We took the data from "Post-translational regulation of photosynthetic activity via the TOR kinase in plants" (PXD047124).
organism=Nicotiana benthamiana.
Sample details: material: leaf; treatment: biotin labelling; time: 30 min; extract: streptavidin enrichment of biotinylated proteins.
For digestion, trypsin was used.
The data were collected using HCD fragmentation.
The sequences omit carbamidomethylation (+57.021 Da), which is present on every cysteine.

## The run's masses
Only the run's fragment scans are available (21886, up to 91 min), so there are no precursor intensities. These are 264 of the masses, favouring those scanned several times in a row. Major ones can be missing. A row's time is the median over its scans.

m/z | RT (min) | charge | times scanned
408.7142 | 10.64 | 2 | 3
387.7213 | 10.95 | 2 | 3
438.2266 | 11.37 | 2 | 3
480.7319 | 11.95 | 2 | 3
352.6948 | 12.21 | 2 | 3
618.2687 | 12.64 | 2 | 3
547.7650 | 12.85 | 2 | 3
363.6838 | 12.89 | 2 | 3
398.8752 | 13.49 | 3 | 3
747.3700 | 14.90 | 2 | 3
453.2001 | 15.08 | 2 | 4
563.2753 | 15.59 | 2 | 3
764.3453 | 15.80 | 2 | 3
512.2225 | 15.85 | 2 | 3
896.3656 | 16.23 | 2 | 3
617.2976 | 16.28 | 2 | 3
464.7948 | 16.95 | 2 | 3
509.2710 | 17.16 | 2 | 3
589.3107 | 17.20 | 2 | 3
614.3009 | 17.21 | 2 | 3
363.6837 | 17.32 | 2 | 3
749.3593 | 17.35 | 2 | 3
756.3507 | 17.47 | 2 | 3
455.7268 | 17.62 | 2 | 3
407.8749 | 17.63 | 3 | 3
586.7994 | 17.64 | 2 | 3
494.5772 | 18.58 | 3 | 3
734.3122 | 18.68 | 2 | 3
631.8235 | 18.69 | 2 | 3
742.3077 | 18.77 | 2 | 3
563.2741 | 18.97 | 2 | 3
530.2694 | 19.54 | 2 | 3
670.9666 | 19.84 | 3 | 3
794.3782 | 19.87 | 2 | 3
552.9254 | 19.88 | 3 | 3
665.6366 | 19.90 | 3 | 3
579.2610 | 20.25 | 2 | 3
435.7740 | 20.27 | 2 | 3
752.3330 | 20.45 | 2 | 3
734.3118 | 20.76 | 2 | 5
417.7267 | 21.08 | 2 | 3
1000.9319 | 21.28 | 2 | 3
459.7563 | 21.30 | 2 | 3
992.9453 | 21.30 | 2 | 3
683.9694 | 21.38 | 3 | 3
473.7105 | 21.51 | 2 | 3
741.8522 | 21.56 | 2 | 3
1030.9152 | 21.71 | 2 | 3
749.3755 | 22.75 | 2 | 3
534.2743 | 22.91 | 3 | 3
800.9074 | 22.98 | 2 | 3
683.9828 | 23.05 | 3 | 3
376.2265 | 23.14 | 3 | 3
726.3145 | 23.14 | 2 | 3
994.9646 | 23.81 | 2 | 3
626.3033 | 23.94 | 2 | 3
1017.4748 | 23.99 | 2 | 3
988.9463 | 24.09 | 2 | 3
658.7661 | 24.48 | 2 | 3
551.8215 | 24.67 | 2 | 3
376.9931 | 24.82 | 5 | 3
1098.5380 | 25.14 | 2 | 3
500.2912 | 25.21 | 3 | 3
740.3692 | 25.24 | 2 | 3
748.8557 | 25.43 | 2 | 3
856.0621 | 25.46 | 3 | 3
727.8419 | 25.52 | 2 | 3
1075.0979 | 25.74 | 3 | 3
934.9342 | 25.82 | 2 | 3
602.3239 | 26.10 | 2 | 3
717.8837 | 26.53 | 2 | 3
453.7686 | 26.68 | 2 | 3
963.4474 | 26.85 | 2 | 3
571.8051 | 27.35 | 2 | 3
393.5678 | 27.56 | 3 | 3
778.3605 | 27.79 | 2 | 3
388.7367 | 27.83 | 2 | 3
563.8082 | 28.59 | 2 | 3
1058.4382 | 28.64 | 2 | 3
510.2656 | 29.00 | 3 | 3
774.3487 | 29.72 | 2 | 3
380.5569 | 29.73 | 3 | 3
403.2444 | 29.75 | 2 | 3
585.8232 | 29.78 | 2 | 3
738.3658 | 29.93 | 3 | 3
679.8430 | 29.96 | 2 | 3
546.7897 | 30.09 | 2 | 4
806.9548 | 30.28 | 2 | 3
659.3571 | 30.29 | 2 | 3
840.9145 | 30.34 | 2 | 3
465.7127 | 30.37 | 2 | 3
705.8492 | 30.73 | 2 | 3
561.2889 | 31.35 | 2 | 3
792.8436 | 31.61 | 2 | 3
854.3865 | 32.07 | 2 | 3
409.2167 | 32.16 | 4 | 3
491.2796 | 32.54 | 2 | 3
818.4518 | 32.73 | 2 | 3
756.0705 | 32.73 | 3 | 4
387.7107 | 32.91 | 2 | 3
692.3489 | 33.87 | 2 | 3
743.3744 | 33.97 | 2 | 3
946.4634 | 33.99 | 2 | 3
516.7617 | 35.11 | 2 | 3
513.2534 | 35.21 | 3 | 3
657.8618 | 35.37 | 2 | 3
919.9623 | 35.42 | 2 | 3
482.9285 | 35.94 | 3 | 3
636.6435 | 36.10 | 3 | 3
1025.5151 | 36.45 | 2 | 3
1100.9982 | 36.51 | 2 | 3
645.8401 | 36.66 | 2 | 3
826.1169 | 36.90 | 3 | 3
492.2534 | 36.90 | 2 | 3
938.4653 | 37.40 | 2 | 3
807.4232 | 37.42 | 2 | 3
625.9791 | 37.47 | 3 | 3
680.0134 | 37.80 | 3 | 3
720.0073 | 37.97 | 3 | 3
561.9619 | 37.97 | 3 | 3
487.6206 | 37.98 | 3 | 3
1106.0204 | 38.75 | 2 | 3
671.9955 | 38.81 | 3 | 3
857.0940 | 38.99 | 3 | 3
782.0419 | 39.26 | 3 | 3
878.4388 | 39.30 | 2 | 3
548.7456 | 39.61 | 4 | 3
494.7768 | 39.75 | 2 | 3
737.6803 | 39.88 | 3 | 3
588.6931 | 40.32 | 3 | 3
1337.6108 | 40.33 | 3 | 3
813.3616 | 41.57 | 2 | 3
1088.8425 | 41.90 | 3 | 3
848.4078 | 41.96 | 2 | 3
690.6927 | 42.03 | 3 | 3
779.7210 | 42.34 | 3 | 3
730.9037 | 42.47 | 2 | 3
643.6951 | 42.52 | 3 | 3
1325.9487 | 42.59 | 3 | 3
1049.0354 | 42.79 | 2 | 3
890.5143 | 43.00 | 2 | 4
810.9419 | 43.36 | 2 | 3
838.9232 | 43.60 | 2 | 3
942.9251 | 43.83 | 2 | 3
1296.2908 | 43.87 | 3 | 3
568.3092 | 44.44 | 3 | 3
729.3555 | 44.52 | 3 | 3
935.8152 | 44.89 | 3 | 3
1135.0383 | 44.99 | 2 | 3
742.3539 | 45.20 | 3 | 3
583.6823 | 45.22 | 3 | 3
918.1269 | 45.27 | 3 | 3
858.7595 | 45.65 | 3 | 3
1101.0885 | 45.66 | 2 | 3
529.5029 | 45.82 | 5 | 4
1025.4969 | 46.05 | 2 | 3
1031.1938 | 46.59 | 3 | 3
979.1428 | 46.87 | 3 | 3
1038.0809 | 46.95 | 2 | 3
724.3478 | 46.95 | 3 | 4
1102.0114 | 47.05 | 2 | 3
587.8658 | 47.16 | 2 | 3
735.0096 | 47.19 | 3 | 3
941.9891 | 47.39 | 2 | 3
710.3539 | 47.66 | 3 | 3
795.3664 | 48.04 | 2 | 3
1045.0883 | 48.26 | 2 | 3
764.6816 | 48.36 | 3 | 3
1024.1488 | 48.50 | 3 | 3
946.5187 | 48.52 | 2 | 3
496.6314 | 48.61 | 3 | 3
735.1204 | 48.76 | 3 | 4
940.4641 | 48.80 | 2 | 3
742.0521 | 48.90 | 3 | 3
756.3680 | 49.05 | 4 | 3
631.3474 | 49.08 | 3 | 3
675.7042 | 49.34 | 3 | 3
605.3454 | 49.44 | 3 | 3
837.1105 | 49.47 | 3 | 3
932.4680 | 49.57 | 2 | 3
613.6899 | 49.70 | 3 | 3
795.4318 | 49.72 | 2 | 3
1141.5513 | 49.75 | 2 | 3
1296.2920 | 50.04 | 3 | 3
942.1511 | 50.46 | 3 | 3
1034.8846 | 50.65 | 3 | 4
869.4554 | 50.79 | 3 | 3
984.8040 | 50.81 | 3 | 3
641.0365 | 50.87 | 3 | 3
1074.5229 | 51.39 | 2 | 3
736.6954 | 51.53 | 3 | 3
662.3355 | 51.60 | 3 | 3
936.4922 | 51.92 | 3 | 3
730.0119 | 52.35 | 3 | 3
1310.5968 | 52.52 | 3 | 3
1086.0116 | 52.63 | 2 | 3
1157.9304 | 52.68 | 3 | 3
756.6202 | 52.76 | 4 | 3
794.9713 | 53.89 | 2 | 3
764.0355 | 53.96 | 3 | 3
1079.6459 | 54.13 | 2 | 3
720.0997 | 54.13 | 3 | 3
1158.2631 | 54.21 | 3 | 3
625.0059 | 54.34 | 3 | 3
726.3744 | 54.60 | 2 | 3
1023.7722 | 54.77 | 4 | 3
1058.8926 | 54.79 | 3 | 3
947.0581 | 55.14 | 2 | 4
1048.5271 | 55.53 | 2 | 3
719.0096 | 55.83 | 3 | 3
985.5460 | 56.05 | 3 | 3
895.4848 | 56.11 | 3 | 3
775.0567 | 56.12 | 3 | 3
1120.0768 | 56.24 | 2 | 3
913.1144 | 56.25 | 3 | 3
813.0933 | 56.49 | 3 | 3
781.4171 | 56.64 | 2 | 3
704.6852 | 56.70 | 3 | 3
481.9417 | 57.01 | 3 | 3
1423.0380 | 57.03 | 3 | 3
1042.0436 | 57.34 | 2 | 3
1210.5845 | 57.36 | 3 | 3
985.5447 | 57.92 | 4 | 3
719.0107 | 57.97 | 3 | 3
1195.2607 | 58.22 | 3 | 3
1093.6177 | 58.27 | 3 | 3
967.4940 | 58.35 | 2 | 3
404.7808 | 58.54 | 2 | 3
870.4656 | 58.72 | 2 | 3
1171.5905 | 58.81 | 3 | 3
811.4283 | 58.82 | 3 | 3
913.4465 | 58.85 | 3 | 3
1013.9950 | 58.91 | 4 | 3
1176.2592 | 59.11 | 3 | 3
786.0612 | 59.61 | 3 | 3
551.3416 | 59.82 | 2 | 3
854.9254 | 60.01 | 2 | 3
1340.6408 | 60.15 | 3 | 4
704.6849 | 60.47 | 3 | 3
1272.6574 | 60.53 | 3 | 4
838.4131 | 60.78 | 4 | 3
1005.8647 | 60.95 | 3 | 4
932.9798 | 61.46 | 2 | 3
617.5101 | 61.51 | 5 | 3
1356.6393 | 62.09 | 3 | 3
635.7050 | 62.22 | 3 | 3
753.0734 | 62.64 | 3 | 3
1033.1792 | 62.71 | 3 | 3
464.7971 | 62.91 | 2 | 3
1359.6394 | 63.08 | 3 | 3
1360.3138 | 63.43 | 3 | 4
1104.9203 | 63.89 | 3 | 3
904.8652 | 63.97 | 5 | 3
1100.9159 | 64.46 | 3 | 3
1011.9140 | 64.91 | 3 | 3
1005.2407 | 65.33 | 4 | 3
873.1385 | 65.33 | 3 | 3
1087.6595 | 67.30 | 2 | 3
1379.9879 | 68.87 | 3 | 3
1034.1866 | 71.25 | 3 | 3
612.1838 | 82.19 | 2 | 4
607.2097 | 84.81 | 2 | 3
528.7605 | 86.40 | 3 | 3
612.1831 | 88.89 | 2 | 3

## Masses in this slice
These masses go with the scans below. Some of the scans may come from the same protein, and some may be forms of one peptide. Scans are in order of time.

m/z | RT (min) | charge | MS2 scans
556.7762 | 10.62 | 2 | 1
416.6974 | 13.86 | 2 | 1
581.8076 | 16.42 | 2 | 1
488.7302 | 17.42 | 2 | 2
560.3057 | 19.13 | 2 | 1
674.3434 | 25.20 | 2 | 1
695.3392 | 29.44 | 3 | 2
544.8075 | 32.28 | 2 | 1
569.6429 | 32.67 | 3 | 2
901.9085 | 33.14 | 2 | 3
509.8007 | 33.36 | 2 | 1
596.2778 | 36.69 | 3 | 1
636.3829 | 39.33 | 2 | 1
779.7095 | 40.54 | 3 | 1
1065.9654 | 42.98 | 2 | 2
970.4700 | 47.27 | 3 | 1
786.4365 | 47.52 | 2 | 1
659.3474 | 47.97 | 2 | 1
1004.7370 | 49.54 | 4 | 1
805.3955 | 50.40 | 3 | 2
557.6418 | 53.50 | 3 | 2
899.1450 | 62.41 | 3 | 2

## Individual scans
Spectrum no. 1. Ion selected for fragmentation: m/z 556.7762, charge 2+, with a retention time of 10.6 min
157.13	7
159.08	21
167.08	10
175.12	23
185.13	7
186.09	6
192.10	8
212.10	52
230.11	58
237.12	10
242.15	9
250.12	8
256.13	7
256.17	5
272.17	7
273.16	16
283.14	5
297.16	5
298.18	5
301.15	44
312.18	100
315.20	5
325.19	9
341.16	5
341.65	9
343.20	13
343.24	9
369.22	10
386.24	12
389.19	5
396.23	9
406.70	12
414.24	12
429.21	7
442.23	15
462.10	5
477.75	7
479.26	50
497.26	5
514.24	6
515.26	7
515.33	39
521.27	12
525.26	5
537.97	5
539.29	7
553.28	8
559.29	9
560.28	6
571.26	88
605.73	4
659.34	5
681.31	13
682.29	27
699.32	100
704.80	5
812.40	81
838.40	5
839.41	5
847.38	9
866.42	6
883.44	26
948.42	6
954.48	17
Putative peptide: ASAALQGSDHR (prob. 99%)
Protein: a variant or close relative of 5-methyltetrahydropteroyltriglutamate--homocysteine S-methyltransferase (LOC104249971, A0A1U7YNZ6, Nicotiana sylvestris)
Peak assignments: int(AL-CO) (157.13), b2 (159.08), y1 (175.12), int(AL) (185.13), int(QG) (186.09), b3-H2O (212.10), b3 (230.11), int(LQ) (242.15), int(AAL) (256.17), a4 (273.16), b4-H2O (283.14), b4 (301.15), y2 (312.18), y6-H2O^2+ (341.16), y6-NH3^2+ (341.65), int(SAAL) (343.20), a5 (386.24), b5-H2O (396.23), y7^2+ (406.70), b5 (414.24), y8^2+ (442.23), y9^2+ (477.75), y4 (514.24), y5 (571.26), y6-H2O (681.31), y6-NH3 (682.29), y6 (699.32), y7 (812.40), y8-NH3 (866.42), y8 (883.44), y9 (954.48)

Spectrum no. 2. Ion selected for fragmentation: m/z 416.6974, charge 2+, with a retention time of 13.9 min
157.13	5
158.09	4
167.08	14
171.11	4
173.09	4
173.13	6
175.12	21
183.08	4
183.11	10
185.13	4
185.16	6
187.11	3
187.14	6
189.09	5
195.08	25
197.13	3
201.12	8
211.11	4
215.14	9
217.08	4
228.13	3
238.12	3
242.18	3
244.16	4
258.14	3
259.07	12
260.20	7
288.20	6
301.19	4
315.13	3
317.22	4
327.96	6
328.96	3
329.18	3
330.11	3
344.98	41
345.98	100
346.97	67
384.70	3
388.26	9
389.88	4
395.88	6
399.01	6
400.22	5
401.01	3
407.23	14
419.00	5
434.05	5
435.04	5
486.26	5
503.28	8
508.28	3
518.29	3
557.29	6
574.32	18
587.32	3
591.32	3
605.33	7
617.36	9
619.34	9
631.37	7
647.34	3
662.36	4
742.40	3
Putative peptide: (-17.03)-QM(+15.99)ADAGIK (prob. 90%)
Protein: 5-methyltetrahydropteroyltriglutamate--homocysteine S-methyltransferase (LOC104249971, A0A1U7YNZ6, Nicotiana sylvestris)
Peak assignments: b2-CH4SO (195.08), y2-H2O (242.18), b2 (259.07), y2 (260.20), y3 (317.22), b3 (330.11), p-CH4SO^2+ (384.70), y4 (388.26), y5-NH3 (486.26), y5 (503.28), y6-NH3 (557.29), y6 (574.32)

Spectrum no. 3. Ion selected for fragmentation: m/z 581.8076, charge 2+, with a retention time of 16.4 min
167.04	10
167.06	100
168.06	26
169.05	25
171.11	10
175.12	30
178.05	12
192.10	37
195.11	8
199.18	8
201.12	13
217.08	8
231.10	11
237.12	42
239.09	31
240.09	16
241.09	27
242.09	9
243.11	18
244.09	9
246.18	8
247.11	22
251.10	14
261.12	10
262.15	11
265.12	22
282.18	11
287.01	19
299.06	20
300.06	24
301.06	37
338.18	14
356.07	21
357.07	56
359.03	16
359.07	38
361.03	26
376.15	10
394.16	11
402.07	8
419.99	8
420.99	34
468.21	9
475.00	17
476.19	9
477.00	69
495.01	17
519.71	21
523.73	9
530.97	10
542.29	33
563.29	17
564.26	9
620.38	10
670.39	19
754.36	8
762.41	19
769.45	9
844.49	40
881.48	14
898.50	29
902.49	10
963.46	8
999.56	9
Putative peptide: YTEVKPALQN (prob. 99%)
Protein: a variant or close relative of 5-methyltetrahydropteroyltriglutamate--homocysteine S-methyltransferase (LOC104249971, A0A1U7YNZ6, Nicotiana sylvestris)
Peak assignments: a2 (237.12), y2-H2O (243.11), y2-NH3 (244.09), b2-H2O (247.11), y2 (261.12), b2 (265.12), b3-H2O (376.15), b3 (394.16), y5 (542.29), y6 (670.39), y7 (769.45), y8-NH3 (881.48), y8 (898.50), b8 (902.49), y9 (999.56)

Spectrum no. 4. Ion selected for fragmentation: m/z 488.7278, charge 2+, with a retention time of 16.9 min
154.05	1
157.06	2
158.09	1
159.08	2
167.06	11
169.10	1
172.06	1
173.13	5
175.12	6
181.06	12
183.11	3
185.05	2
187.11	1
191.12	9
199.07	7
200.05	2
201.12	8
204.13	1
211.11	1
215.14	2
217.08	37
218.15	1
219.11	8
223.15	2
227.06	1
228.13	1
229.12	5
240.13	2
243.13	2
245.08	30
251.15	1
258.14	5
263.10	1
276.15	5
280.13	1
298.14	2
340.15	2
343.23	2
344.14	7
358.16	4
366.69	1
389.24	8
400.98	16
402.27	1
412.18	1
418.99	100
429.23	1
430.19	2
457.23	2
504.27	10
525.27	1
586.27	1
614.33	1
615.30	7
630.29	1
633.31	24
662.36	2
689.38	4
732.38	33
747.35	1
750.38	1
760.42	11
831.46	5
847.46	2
Putative peptide: DEVEDLEK (prob. 99%)
Protein: 5-methyltetrahydropteroyltriglutamate--homocysteine S-methyltransferase (LOC104249971, A0A1U7YNZ6, Nicotiana sylvestris)
Peak assignments: a2 (217.08), b2-H2O (227.06), b2 (245.08), y2-H2O (258.14), y2 (276.15), int(EVE-H2O) (340.15), b3 (344.14), int(EVE) (358.16), y6^2+ (366.69), y3 (389.24), int(VEDL) (457.23), y4 (504.27), y5-H2O (615.30), y5 (633.31), y6 (732.38)

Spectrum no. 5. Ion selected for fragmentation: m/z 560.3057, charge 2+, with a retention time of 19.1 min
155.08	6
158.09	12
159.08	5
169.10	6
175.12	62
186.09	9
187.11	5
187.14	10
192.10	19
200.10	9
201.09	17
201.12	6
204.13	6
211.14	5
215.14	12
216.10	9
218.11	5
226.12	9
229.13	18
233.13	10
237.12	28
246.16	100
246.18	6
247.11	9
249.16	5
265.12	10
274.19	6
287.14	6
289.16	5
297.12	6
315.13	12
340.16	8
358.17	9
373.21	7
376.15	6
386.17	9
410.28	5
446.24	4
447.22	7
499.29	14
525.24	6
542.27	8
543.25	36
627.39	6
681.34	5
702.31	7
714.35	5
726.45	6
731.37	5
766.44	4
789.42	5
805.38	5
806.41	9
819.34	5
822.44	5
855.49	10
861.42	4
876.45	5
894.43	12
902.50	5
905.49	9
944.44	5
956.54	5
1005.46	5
Putative peptide: YTEVKPALQA (prob. 99%)
Protein: 5-methyltetrahydropteroyltriglutamate--homocysteine S-methyltransferase (LOC104249971, A0A1U7YNZ6, Nicotiana sylvestris)
Peak assignments: y2-H2O (200.10), y2-NH3 (201.09), y2 (218.11), a2 (237.12), b2-H2O (247.11), b2 (265.12), b3-H2O (376.15), y5 (499.29), y6 (627.39), y7 (726.45), b7 (789.42), y8 (855.49), b8 (902.50), y9 (956.54)

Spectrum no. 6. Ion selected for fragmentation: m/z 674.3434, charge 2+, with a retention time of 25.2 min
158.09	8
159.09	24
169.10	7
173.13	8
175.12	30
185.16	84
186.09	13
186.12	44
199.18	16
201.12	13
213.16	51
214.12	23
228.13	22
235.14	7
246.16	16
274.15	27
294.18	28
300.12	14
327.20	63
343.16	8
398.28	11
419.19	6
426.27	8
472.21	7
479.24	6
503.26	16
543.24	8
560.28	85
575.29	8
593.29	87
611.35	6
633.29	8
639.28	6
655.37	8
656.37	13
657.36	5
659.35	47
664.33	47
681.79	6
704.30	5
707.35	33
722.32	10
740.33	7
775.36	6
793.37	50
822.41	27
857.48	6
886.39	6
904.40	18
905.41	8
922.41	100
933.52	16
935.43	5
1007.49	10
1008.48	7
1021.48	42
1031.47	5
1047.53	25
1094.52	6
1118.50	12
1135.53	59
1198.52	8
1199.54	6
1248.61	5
Putative peptide: VLNVEEAPSDFK (prob. 99%)
Protein: Glutaredoxin-dependent peroxiredoxin (LOC104217752, A0A1U7VE85, Nicotiana sylvestris)
Peak assignments: int(AP) (169.10), a2 (185.16), int(NV-CO) (186.12), b2 (213.16), int(NV) (214.12), int(LN) (228.13), y2 (294.18), int(PSD) (300.12), b3 (327.20), int(NVE) (343.16), a4 (398.28), b4 (426.27), y5-H2O (575.29), y5 (593.29), y6 (664.33), y7-H2O (775.36), y7 (793.37), y8-H2O (904.40), y8 (922.41), y9 (1021.48), y10-NH3 (1118.50), y10 (1135.53), y11 (1248.61)

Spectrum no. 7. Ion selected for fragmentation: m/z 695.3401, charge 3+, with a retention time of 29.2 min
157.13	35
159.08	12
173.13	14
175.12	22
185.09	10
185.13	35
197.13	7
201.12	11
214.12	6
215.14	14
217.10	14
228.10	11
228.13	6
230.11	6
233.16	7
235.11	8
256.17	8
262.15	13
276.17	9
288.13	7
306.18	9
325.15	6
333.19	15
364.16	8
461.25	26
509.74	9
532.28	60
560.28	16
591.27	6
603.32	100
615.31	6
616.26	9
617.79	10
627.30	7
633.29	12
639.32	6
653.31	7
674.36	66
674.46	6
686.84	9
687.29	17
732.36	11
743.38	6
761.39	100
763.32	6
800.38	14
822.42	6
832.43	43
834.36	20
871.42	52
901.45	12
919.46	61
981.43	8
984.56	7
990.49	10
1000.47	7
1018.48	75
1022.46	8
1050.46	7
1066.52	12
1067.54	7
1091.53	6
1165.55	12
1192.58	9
Putative peptide: ALAGDKDEAFFSASAAAQASR (prob. 99%)
Protein: 5-methyltetrahydropteroyltriglutamate--homocysteine S-methyltransferase (LOC104249971, A0A1U7YNZ6, Nicotiana sylvestris)
Peak assignments: a2 (157.13), int(SA) (159.08), y1 (175.12), b2 (185.13), int(AAA) (214.12), int(FS-H2O) (217.10), int(ASA) (230.11), int(FS) (235.11), b3 (256.17), y2 (262.15), y3 (333.19), y4 (461.25), b10^2+ (509.74), y5 (532.28), y6 (603.32), b12-H2O^2+ (617.79), b13-H2O^2+ (653.31), y7 (674.36), y8-H2O (743.38), y8 (761.39), b8 (800.38), y9 (832.43), b9 (871.42), y10-H2O (901.45), y10 (919.46), a10 (990.49), b10-H2O (1000.47), b10 (1018.48), y11 (1066.52), b11 (1165.55)

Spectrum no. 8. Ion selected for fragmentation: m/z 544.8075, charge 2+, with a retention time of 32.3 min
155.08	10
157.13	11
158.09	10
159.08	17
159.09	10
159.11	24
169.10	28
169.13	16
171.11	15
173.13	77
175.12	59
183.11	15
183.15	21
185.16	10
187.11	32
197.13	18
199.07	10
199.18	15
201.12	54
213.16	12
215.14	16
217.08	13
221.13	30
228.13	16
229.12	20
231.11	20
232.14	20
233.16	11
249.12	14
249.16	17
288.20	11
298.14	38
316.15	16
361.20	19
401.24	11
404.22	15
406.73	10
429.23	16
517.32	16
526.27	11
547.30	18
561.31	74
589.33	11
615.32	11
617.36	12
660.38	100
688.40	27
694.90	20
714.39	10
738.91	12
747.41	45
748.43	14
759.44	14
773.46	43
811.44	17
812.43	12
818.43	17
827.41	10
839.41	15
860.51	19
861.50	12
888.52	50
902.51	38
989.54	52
Putative peptide: VSEIVSIWR (prob. 99%)
Protein: Coatomer subunit beta' (LOC104234605, A0A1U7XHT8, Nicotiana sylvestris)
Peak assignments: y1-NH3 (158.09), immonium W (159.09), a2 (159.11), b2-H2O (169.10), y1 (175.12), b2 (187.11), b3-H2O (298.14), b3 (316.15), y2 (361.20), a4 (401.24), b4 (429.23), y4 (561.31), y5 (660.38), y6 (773.46), y7 (902.51), y8 (989.54)

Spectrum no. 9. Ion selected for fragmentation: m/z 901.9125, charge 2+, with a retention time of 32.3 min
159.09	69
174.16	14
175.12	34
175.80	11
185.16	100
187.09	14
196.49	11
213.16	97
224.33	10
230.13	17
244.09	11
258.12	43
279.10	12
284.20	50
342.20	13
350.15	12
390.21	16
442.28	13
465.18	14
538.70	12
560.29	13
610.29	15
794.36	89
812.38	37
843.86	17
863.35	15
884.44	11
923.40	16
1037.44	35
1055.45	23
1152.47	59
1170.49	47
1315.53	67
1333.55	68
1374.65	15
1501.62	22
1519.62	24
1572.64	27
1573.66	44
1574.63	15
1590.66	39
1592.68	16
Putative peptide: VIAWYDNEW(+15.99)GYSQR (prob. 90%)
Protein: Glyceraldehyde-3-phosphate dehydrogenase A, chloroplastic (GAPA, P09043, Nicotiana tabacum)
Peak assignments: immonium W (159.09), y1 (175.12), a2 (185.16), b2 (213.16), int(AW-CO) (230.13), int(NE) (244.09), int(AW) (258.12), int(YD) (279.10), b3 (284.20), int(WY) (350.15), y3 (390.21), int(WYD) (465.18), y5 (610.29), y6-H2O (794.36), y6 (812.38), y13-NH3^2+ (843.86), y7-H2O (923.40), y8-H2O (1037.44), y8 (1055.45), y9-H2O (1152.47), y9 (1170.49), y10-H2O (1315.53), y10 (1333.55), y11-H2O (1501.62), y11 (1519.62), y12-H2O (1572.64), y12 (1590.66)

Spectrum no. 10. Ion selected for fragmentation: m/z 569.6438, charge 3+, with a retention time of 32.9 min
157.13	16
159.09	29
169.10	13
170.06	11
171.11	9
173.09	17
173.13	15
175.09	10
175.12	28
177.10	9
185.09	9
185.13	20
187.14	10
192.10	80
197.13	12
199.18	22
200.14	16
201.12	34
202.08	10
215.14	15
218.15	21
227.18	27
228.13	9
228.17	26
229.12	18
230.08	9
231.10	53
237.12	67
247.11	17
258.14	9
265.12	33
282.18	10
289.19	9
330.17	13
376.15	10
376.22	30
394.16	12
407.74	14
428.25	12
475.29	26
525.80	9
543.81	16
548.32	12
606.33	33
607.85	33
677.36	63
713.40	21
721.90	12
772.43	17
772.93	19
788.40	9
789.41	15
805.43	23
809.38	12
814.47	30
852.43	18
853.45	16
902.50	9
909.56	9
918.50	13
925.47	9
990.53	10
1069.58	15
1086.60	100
Against scan 5, the neutral mass is about 587.31 Da heavier. Recurring here: scan 5's b2, b7 and b8. Shifted by that mass: that scan's y2 to 805.43 (y8 here), y5 to 1086.60 (y11 here).
Putative peptide: YTEVKPALQAMVSAAK (prob. 99%)
Protein: 5-methyltetrahydropteroyltriglutamate--homocysteine S-methyltransferase (LOC104249971, A0A1U7YNZ6, Nicotiana sylvestris)
Peak assignments: int(AL-CO) (157.13), int(PA) (169.10), int(AL) (185.13), y2-H2O (200.14), y2-NH3 (201.12), y2 (218.15), int(VK) (228.17), int(EV) (229.12), int(TE) (231.10), a2 (237.12), b2-H2O (247.11), int(VSA) (258.14), b2 (265.12), int(PAL) (282.18), y3 (289.19), int(TEV) (330.17), b3-H2O (376.15), y4 (376.22), b3 (394.16), y5 (475.29), y11^2+ (543.81), y6 (606.33), y12^2+ (607.85), y7 (677.36), y14^2+ (721.90), y15^2+ (772.43), y15^2+ iso1 (772.93), y8-NH3 (788.40), b7 (789.41), y8 (805.43), b8 (902.50), y9 (918.50), y11-NH3 (1069.58), y11 (1086.60)

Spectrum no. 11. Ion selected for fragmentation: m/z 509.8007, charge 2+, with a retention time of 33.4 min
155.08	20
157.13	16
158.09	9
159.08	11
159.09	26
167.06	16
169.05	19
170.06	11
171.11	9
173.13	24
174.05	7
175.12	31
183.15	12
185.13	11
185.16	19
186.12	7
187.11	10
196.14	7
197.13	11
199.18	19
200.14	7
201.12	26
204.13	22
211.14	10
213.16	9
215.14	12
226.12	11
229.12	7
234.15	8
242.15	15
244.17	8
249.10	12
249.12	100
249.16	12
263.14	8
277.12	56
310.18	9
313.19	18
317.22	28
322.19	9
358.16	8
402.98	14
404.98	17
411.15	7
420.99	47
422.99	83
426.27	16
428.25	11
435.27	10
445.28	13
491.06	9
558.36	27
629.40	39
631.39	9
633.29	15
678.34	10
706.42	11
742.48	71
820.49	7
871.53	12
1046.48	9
Putative peptide: FELAIQLGK (prob. 99%)
Protein: Coatomer subunit beta' (LOC104234605, A0A1U7XHT8, Nicotiana sylvestris)
Peak assignments: y2-H2O (186.12), y2-NH3 (187.11), y2 (204.13), a2 (249.12), b2 (277.12), int(AIQ) (313.19), y3 (317.22), int(LAIQ) (426.27), y4-NH3 (428.25), y4 (445.28), y5 (558.36), y6 (629.40), y7 (742.48), y8 (871.53)

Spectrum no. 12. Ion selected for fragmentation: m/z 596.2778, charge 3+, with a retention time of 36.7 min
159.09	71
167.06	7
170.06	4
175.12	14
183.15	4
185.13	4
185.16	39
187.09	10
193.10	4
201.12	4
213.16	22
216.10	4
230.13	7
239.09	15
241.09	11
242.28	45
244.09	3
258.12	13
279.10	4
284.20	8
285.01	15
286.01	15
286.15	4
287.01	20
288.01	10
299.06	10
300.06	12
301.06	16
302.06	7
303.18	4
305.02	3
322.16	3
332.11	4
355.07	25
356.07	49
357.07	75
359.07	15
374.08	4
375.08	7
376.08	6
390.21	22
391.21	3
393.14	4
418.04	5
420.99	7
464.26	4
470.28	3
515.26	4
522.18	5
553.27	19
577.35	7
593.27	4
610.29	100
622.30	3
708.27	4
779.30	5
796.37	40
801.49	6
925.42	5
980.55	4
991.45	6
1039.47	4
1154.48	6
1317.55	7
Relative to scan 9, the neutral mass is about 16.00 Da lighter. Shared peaks include that scan's b2, b3, y1, y3 and y5. Shifted by that mass: that scan's y6 to 796.37, y8 to 1039.47, y9 to 1154.48, y10 to 1317.55.
Putative peptide: VIAWYDNEWGYSQR (prob. 99%)
Protein: Glyceraldehyde-3-phosphate dehydrogenase A, chloroplastic (GAPA, P09043, Nicotiana tabacum)
Peak assignments: immonium W (159.09), y1 (175.12), int(IA) (185.13), a2 (185.16), b2 (213.16), int(SQ) (216.10), int(AW-CO) (230.13), int(NE) (244.09), int(AW) (258.12), int(YD) (279.10), b3 (284.20), y2-NH3 (286.15), y2 (303.18), y3 (390.21), int(YDN) (393.14), b4 (470.28), int(YDNE) (522.18), y4 (553.27), y5-NH3 (593.27), y5 (610.29), y6 (796.37), y7 (925.42), b8 (991.45), y8 (1039.47), y9 (1154.48), y10 (1317.55)

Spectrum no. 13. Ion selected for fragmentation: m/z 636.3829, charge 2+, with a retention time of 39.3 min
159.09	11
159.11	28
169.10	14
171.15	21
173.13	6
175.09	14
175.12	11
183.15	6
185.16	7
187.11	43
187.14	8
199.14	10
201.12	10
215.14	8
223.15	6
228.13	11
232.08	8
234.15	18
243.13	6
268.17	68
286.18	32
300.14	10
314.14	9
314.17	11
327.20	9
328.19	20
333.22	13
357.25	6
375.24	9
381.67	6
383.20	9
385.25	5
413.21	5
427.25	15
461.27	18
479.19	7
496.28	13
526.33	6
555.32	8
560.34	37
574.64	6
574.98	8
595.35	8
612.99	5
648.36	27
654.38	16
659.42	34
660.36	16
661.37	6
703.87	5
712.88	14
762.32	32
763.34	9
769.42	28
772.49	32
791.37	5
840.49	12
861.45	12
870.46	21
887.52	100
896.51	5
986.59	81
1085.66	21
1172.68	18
Putative peptide: VSVVDLVVQVSK (prob. 99%)
Protein: Glyceraldehyde-3-phosphate dehydrogenase A, chloroplastic (GAPA, P09043, Nicotiana tabacum)
Peak assignments: a2 (159.11), b2-H2O (169.10), int(VV-CO) (171.15), b2 (187.11), int(VV) (199.14), int(VQ) (228.13), y2 (234.15), b3-H2O (268.17), b3 (286.18), int(VVD) (314.17), int(VVQ) (327.20), int(VDL) (328.19), y3 (333.22), a4 (357.25), b4 (385.25), int(VVDL) (427.25), y4 (461.27), y5 (560.34), b6-H2O (595.35), y7 (772.49), y8 (887.52), y9 (986.59), y10 (1085.66), y11 (1172.68)

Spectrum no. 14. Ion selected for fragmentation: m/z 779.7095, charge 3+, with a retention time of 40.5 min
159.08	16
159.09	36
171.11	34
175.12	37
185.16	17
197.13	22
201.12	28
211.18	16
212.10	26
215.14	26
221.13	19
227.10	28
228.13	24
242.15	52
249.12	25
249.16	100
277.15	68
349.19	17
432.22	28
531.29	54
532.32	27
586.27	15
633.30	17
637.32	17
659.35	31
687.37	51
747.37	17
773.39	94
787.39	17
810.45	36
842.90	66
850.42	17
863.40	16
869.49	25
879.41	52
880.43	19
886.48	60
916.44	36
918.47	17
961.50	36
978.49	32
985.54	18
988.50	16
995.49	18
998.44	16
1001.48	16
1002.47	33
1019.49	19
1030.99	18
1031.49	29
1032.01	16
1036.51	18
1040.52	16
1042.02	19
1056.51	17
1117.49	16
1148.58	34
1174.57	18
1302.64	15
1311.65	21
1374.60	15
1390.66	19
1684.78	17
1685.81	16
Putative peptide: YLASAFPEVADHWYPSDLQK (prob. 90%)
Protein: glutathione transferase (LOC104242772, A0A1U7YBI6, Nicotiana sylvestris)
Peak assignments: immonium W (159.09), a2 (249.16), b2 (277.15), y6 (687.37), y14^2+ (842.90), y7 (850.42), b8 (879.41), y15^2+ (916.44), b9 (978.49), y8-NH3 (1019.49), y18^2+ (1030.99), y18^2+ iso1 (1031.49), y8 (1036.51), y14 (1684.78)

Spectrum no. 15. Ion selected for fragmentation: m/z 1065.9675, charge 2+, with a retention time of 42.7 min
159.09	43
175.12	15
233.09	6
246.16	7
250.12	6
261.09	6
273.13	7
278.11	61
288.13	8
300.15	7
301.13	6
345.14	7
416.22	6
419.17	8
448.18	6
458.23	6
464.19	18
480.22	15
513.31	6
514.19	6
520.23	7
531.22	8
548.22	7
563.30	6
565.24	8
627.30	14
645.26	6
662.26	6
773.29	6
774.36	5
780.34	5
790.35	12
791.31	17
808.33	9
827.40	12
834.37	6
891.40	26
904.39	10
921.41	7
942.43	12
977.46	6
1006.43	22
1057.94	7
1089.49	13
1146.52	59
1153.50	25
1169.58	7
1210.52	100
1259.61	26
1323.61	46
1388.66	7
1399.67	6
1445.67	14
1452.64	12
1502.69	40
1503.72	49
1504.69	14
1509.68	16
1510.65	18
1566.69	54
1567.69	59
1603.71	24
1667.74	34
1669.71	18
Putative peptide: YNWTGGEIGFDTYFSM(+15.99)AR (prob. 99%)
Protein: 5-methyltetrahydropteroyltriglutamate--homocysteine S-methyltransferase (LOC104249971, A0A1U7YNZ6, Nicotiana sylvestris)
Peak assignments: immonium W (159.09), y1 (175.12), y2 (246.16), a2 (250.12), b2-NH3 (261.09), int(NW-CO) (273.13), b2 (278.11), int(WT) (288.13), int(GEI) (300.15), int(NW) (301.13), int(TGGE) (345.14), y4-CH4SO (416.22), b3 (464.19), y4 (480.22), b4-NH3 (548.22), b4 (565.24), y5 (627.30), b6-NH3 (662.26), y6 (790.35), b7-NH3 (791.31), b7 (808.33), y7-CH4SO (827.40), y15^2+ (834.37), y7 (891.40), b8-NH3 (904.39), b8 (921.41), y8-CH4SO (942.43), y8 (1006.43), y9-CH4SO (1089.49), y10-CH4SO (1146.52), y9 (1153.50), y10 (1210.52), y11 (1323.61), y13-CH4SO (1445.67), y12 (1452.64), y14-CH4SO (1502.69), y13 (1509.68), y14 (1566.69), y14 iso1 (1567.69), y15 (1667.74)

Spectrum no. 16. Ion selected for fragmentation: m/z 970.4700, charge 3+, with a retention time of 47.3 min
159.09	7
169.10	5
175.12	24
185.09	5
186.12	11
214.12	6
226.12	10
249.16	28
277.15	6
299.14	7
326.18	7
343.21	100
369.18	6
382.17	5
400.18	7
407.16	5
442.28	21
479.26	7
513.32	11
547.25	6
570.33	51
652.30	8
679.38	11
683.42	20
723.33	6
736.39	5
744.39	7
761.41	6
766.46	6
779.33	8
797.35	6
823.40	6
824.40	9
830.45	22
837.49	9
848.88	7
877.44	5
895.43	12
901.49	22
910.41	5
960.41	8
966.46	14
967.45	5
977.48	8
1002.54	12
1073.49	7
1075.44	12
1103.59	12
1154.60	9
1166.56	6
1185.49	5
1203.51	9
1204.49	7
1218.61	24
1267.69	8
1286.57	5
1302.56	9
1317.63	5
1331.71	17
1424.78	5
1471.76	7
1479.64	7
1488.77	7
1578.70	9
Putative peptide: YIPSNTFSYYDQVLDTTAM(+15.99)LGAVPAR (prob. 99%)
Protein: a variant or close relative of 5-methyltetrahydropteroyltriglutamate--homocysteine S-methyltransferase (LOC104249971, A0A1U7YNZ6, Nicotiana sylvestris)
Peak assignments: int(PA) (169.10), y1 (175.12), int(PS) (185.09), a2 (249.16), b2 (277.15), int(PSN) (299.14), y3-NH3 (326.18), y3 (343.21), int(PSNT) (400.18), int(YDQ) (407.16), y4 (442.28), y5 (513.32), int(PSNTF) (547.25), y6 (570.33), y7 (683.42), y8-CH4SO (766.46), b7 (823.40), y8 (830.45), y9-CH4SO (837.49), y9 (901.49), y10 (1002.54), b9 (1073.49), y11 (1103.59), y12 (1218.61), y13-CH4SO (1267.69), y13 (1331.71), b12 (1479.64), b13 (1578.70)

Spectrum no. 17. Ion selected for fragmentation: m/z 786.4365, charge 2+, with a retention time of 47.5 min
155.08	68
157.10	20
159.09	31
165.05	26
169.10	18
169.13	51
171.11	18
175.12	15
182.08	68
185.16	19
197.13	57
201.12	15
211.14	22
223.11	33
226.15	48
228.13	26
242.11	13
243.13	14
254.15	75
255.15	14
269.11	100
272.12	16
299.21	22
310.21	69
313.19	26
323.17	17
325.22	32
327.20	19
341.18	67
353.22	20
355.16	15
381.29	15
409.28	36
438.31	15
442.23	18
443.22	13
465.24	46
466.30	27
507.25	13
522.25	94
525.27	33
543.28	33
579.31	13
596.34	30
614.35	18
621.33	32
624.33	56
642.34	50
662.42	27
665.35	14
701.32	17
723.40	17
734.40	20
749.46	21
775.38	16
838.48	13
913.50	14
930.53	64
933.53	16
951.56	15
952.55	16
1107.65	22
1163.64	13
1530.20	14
Putative peptide: GLGVDTVPVLVGPVSY (prob. 99%)
Protein: a variant or close relative of 5-methyltetrahydropteroyltriglutamate--homocysteine S-methyltransferase (LOC104249971, A0A1U7YNZ6, Nicotiana sylvestris)
Peak assignments: b2 (171.11), y1 (182.08), b3 (228.13), int(VGP) (254.15), y2 (269.11), int(GVD) (272.12), a4 (299.21), int(PVL) (310.21), b4 (327.20), int(GPVS) (341.18), int(VGPV) (353.22), int(VPVL) (409.28), b5 (442.23), y4 (465.24), int(PVLVG) (466.30), y5 (522.25), b6-H2O (525.27), b6 (543.28), a7 (614.35), y6 (621.33), b7-H2O (624.33), b7 (642.34), y7 (734.40), y9 (930.53), b10-H2O (933.53), b10 (951.56), b12 (1107.65)

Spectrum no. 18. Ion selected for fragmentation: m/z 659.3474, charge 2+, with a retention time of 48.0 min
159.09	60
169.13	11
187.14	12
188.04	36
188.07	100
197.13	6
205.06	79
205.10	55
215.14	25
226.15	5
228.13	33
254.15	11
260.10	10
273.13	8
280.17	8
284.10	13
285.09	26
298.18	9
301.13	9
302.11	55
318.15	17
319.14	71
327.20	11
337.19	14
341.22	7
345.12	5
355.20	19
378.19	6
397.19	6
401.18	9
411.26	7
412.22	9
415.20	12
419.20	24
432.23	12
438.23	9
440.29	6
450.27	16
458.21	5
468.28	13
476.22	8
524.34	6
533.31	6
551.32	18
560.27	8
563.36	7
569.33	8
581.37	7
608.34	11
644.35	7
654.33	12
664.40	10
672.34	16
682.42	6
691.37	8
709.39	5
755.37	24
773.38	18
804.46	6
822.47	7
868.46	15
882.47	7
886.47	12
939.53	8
Putative peptide: GM(+15.99)LTGPVTILNW (prob. 99%)
Protein: 5-methyltetrahydropteroyltriglutamate--homocysteine S-methyltransferase (LOC104249971, A0A1U7YNZ6, Nicotiana sylvestris)
Peak assignments: immonium W (159.09), int(PV-CO) (169.13), int(LT-CO) (187.14), int(PV) (197.13), b2 (205.06), y1 (205.10), int(LT) (215.14), int(LN) (228.13), b3-CH4SO (254.15), int(PVT-H2O) (280.17), int(PVT) (298.18), y2-H2O (301.13), y2-NH3 (302.11), b3 (318.15), y2 (319.14), int(ILN) (341.22), b4-CH4SO (355.20), b4-H2O (401.18), int(PVTI) (411.26), b5-CH4SO (412.22), y3-NH3 (415.20), b4 (419.20), y3 (432.23), b5-H2O (458.21), b5 (476.22), int(PVTIL) (524.34), b7-CH4SO (608.34), a7 (644.35), b7-H2O (654.33), b7 (672.34), b8-CH4SO (709.39), b8-H2O (755.37), b8 (773.38), b9-CH4SO (822.47), b9-H2O (868.46), y8-NH3 (882.47), b9 (886.47)

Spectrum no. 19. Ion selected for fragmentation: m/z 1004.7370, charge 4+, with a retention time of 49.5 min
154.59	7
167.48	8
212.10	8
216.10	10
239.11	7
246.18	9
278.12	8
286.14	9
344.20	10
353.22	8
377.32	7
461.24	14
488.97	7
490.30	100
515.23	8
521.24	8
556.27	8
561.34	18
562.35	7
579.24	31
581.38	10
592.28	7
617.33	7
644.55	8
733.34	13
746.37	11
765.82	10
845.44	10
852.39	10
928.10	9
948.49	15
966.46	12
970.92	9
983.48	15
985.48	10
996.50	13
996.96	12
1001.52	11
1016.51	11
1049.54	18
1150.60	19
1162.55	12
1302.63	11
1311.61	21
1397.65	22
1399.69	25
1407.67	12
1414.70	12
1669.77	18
Putative peptide: GDIPTYVVGVNADLYNPDESIISNASCTTNCLAPFVK at M+1 (prob. 80%) / GDIPTYVVGVN(+0.98)ADLYNPDESIISNASCTTNCLAPFVK (prob. 5%)
Deamidation and a 13C precursor both add about 1 Da.
Protein: a variant or close relative of Glyceraldehyde-3-phosphate dehydrogenase A, chloroplastic (GAPA, P09043, Nicotiana tabacum)
Peak assignments for the leading candidate: int(NP) (212.10), int(TN) (216.10), y2 (246.18), int(YN) (278.12), b3 (286.14), int(PFV) (344.20), int(PTYV) (461.24), y4 (490.30), y5 (561.34), b7 (746.37), b8 (845.44), y8 (948.49), y18-NH3^2+ (983.48), b10 (1001.52), y9 (1049.54), y10 (1150.60), y21^2+ (1162.55), y12 (1397.65), b14 (1414.70), y15 (1669.77)

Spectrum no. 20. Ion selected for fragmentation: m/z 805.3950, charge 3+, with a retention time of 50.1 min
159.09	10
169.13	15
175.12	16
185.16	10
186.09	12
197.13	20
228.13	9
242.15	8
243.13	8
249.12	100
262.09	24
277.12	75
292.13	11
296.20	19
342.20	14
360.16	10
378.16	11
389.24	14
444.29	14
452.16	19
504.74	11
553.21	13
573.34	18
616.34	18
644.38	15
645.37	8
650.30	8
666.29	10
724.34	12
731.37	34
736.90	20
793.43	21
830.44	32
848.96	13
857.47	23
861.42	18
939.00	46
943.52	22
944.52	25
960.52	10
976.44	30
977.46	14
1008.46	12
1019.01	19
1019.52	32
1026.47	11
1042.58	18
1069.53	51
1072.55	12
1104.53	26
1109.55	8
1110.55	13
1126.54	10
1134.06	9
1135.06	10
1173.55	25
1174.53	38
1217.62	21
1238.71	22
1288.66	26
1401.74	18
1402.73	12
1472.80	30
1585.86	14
Putative peptide: FETCYQIALAIKDEVEDLEK (prob. 99%)
Protein: 5-methyltetrahydropteroyltriglutamate--homocysteine S-methyltransferase (LOC104249971, A0A1U7YNZ6, Nicotiana sylvestris)
Peak assignments: int(QI) (242.15), int(LE) (243.13), a2 (249.12), int(TC) (262.09), b2 (277.12), int(YQ) (292.13), b3-H2O (360.16), b3 (378.16), y3 (389.24), int(CYQ) (452.16), int(TCYQ) (553.21), y13^2+ (736.90), y14^2+ (793.43), y15-NH3^2+ (848.96), y15^2+ (857.47), y7 (861.42), y16^2+ (939.00), y8 (976.44), y17^2+ (1019.01), y17^2+ iso1 (1019.52), y18^2+ (1069.53), y9 (1104.53), y19^2+ (1134.06), y10 (1217.62), y11 (1288.66), y12 (1401.74), y13 (1472.80), y14 (1585.86)
Likely co-fragmented peptide: RM(+15.99)PTFFETFPVVLVDGDGIVR, charge 3, m/z 804.42; its peaks: y1 (175.12), y4 (444.29), y6 (616.34), y7 (731.37), y8 (830.44), y9 (943.52), b8 (1026.47), y10 (1042.58), y12 (1238.71)

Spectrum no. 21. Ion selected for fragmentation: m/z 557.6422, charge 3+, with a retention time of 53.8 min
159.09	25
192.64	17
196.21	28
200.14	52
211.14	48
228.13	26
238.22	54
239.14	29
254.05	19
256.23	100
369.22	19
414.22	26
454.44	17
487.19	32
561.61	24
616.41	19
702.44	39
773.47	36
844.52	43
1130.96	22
Putative peptide: NIWANDLAASLELLK (prob. 90%)
Protein: 5-methyltetrahydropteroyltriglutamate--homocysteine S-methyltransferase (LOC104249971, A0A1U7YNZ6, Nicotiana sylvestris)
Peak assignments: immonium W (159.09), a2 (200.14), b2 (228.13), b3 (414.22), y6 (702.44), y7 (773.47), y8 (844.52)

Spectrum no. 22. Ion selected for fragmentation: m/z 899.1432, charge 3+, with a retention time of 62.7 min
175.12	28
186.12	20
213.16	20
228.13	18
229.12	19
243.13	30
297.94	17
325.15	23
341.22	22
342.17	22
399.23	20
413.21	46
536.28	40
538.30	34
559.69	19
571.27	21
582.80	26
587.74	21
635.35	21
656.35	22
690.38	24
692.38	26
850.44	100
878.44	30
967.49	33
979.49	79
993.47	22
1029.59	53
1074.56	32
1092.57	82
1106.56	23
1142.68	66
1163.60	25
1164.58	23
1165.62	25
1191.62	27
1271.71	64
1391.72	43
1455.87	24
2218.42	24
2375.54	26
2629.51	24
Putative peptide: NPVNLPWGDLGIDLVIEGTGVFVDR (prob. 99%)
Protein: Glyceraldehyde-3-phosphate dehydrogenase A, chloroplastic (GAPA, P09043, Nicotiana tabacum)
Peak assignments: y1 (175.12), int(LV) (213.16), int(NL) (228.13), int(DL) (229.12), int(IE) (243.13), y4 (536.28), b5 (538.30), b6 (635.35), y6 (692.38), y8 (850.44), b8 (878.44), y9 (979.49), b9 (993.47), y10-H2O (1074.56), y10 (1092.57), b10 (1106.56), b11 (1163.60), y11 (1191.62), b13 (1391.72)

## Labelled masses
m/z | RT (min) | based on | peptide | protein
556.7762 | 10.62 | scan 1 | ASAALQGSDHR | a variant or close relative of 5-methyltetrahydropteroyltriglutamate--homocysteine S-methyltransferase (A0A1U7YNZ6)
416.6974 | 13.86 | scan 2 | (-17.03)-QM(+15.99)ADAGIK | 5-methyltetrahydropteroyltriglutamate--homocysteine S-methyltransferase (A0A1U7YNZ6)
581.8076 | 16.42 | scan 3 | YTEVKPALQN | a variant or close relative of 5-methyltetrahydropteroyltriglutamate--homocysteine S-methyltransferase (A0A1U7YNZ6)
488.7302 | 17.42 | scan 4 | DEVEDLEK | 5-methyltetrahydropteroyltriglutamate--homocysteine S-methyltransferase (A0A1U7YNZ6)
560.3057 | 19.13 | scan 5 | YTEVKPALQA | 5-methyltetrahydropteroyltriglutamate--homocysteine S-methyltransferase (A0A1U7YNZ6)
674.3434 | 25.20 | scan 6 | VLNVEEAPSDFK | Glutaredoxin-dependent peroxiredoxin (A0A1U7VE85)
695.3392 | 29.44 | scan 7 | ALAGDKDEAFFSASAAAQASR | 5-methyltetrahydropteroyltriglutamate--homocysteine S-methyltransferase (A0A1U7YNZ6)
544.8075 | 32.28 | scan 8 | VSEIVSIWR | Coatomer subunit beta' (A0A1U7XHT8)
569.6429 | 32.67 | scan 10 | YTEVKPALQAMVSAAK | 5-methyltetrahydropteroyltriglutamate--homocysteine S-methyltransferase (A0A1U7YNZ6)
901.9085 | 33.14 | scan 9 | VIAWYDNEW(+15.99)GYSQR | GAPA
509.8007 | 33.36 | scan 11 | FELAIQLGK | Coatomer subunit beta' (A0A1U7XHT8)
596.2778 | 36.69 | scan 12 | VIAWYDNEWGYSQR | GAPA
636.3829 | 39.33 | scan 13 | VSVVDLVVQVSK | GAPA
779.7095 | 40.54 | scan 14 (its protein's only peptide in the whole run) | YLASAFPEVADHWYPSDLQK | glutathione transferase (A0A1U7YBI6) (rests on one peptide)
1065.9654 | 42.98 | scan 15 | YNWTGGEIGFDTYFSM(+15.99)AR | 5-methyltetrahydropteroyltriglutamate--homocysteine S-methyltransferase (A0A1U7YNZ6)
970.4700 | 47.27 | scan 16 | YIPSNTFSYYDQVLDTTAM(+15.99)LGAVPAR | a variant or close relative of 5-methyltetrahydropteroyltriglutamate--homocysteine S-methyltransferase (A0A1U7YNZ6)
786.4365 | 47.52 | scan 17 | GLGVDTVPVLVGPVSY | a variant or close relative of 5-methyltetrahydropteroyltriglutamate--homocysteine S-methyltransferase (A0A1U7YNZ6)
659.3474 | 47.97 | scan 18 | GM(+15.99)LTGPVTILNW | 5-methyltetrahydropteroyltriglutamate--homocysteine S-methyltransferase (A0A1U7YNZ6)
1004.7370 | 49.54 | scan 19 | GDIPTYVVGVNADLYNPDESIISNASCTTNCLAPFVK at M+1 (uncertain) | a variant or close relative of GAPA
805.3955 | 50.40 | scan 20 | FETCYQIALAIKDEVEDLEK | 5-methyltetrahydropteroyltriglutamate--homocysteine S-methyltransferase (A0A1U7YNZ6)
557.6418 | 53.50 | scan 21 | NIWANDLAASLELLK | 5-methyltetrahydropteroyltriglutamate--homocysteine S-methyltransferase (A0A1U7YNZ6)
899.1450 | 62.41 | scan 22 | NPVNLPWGDLGIDLVIEGTGVFVDR | GAPA

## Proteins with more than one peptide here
- Scans 1, 2, 3, 4, 5, 7, 10, 15, 16, 17, 18, 20 and 21: 13 peptides of 5-methyltetrahydropteroyltriglutamate--homocysteine S-methyltransferase (LOC104249971, A0A1U7YNZ6, Nicotiana sylvestris) or of its close relatives.
- Scans 8 and 11: 2 peptides of Coatomer subunit beta' (LOC104234605, A0A1U7XHT8, Nicotiana sylvestris). These scans cover residues 646-654 and 767-775 of its 912 residues.
- Scans 9, 12, 13, 19 and 22: 4 peptides of Glyceraldehyde-3-phosphate dehydrogenase A, chloroplastic (GAPA, P09043, Nicotiana tabacum) or of its close relatives.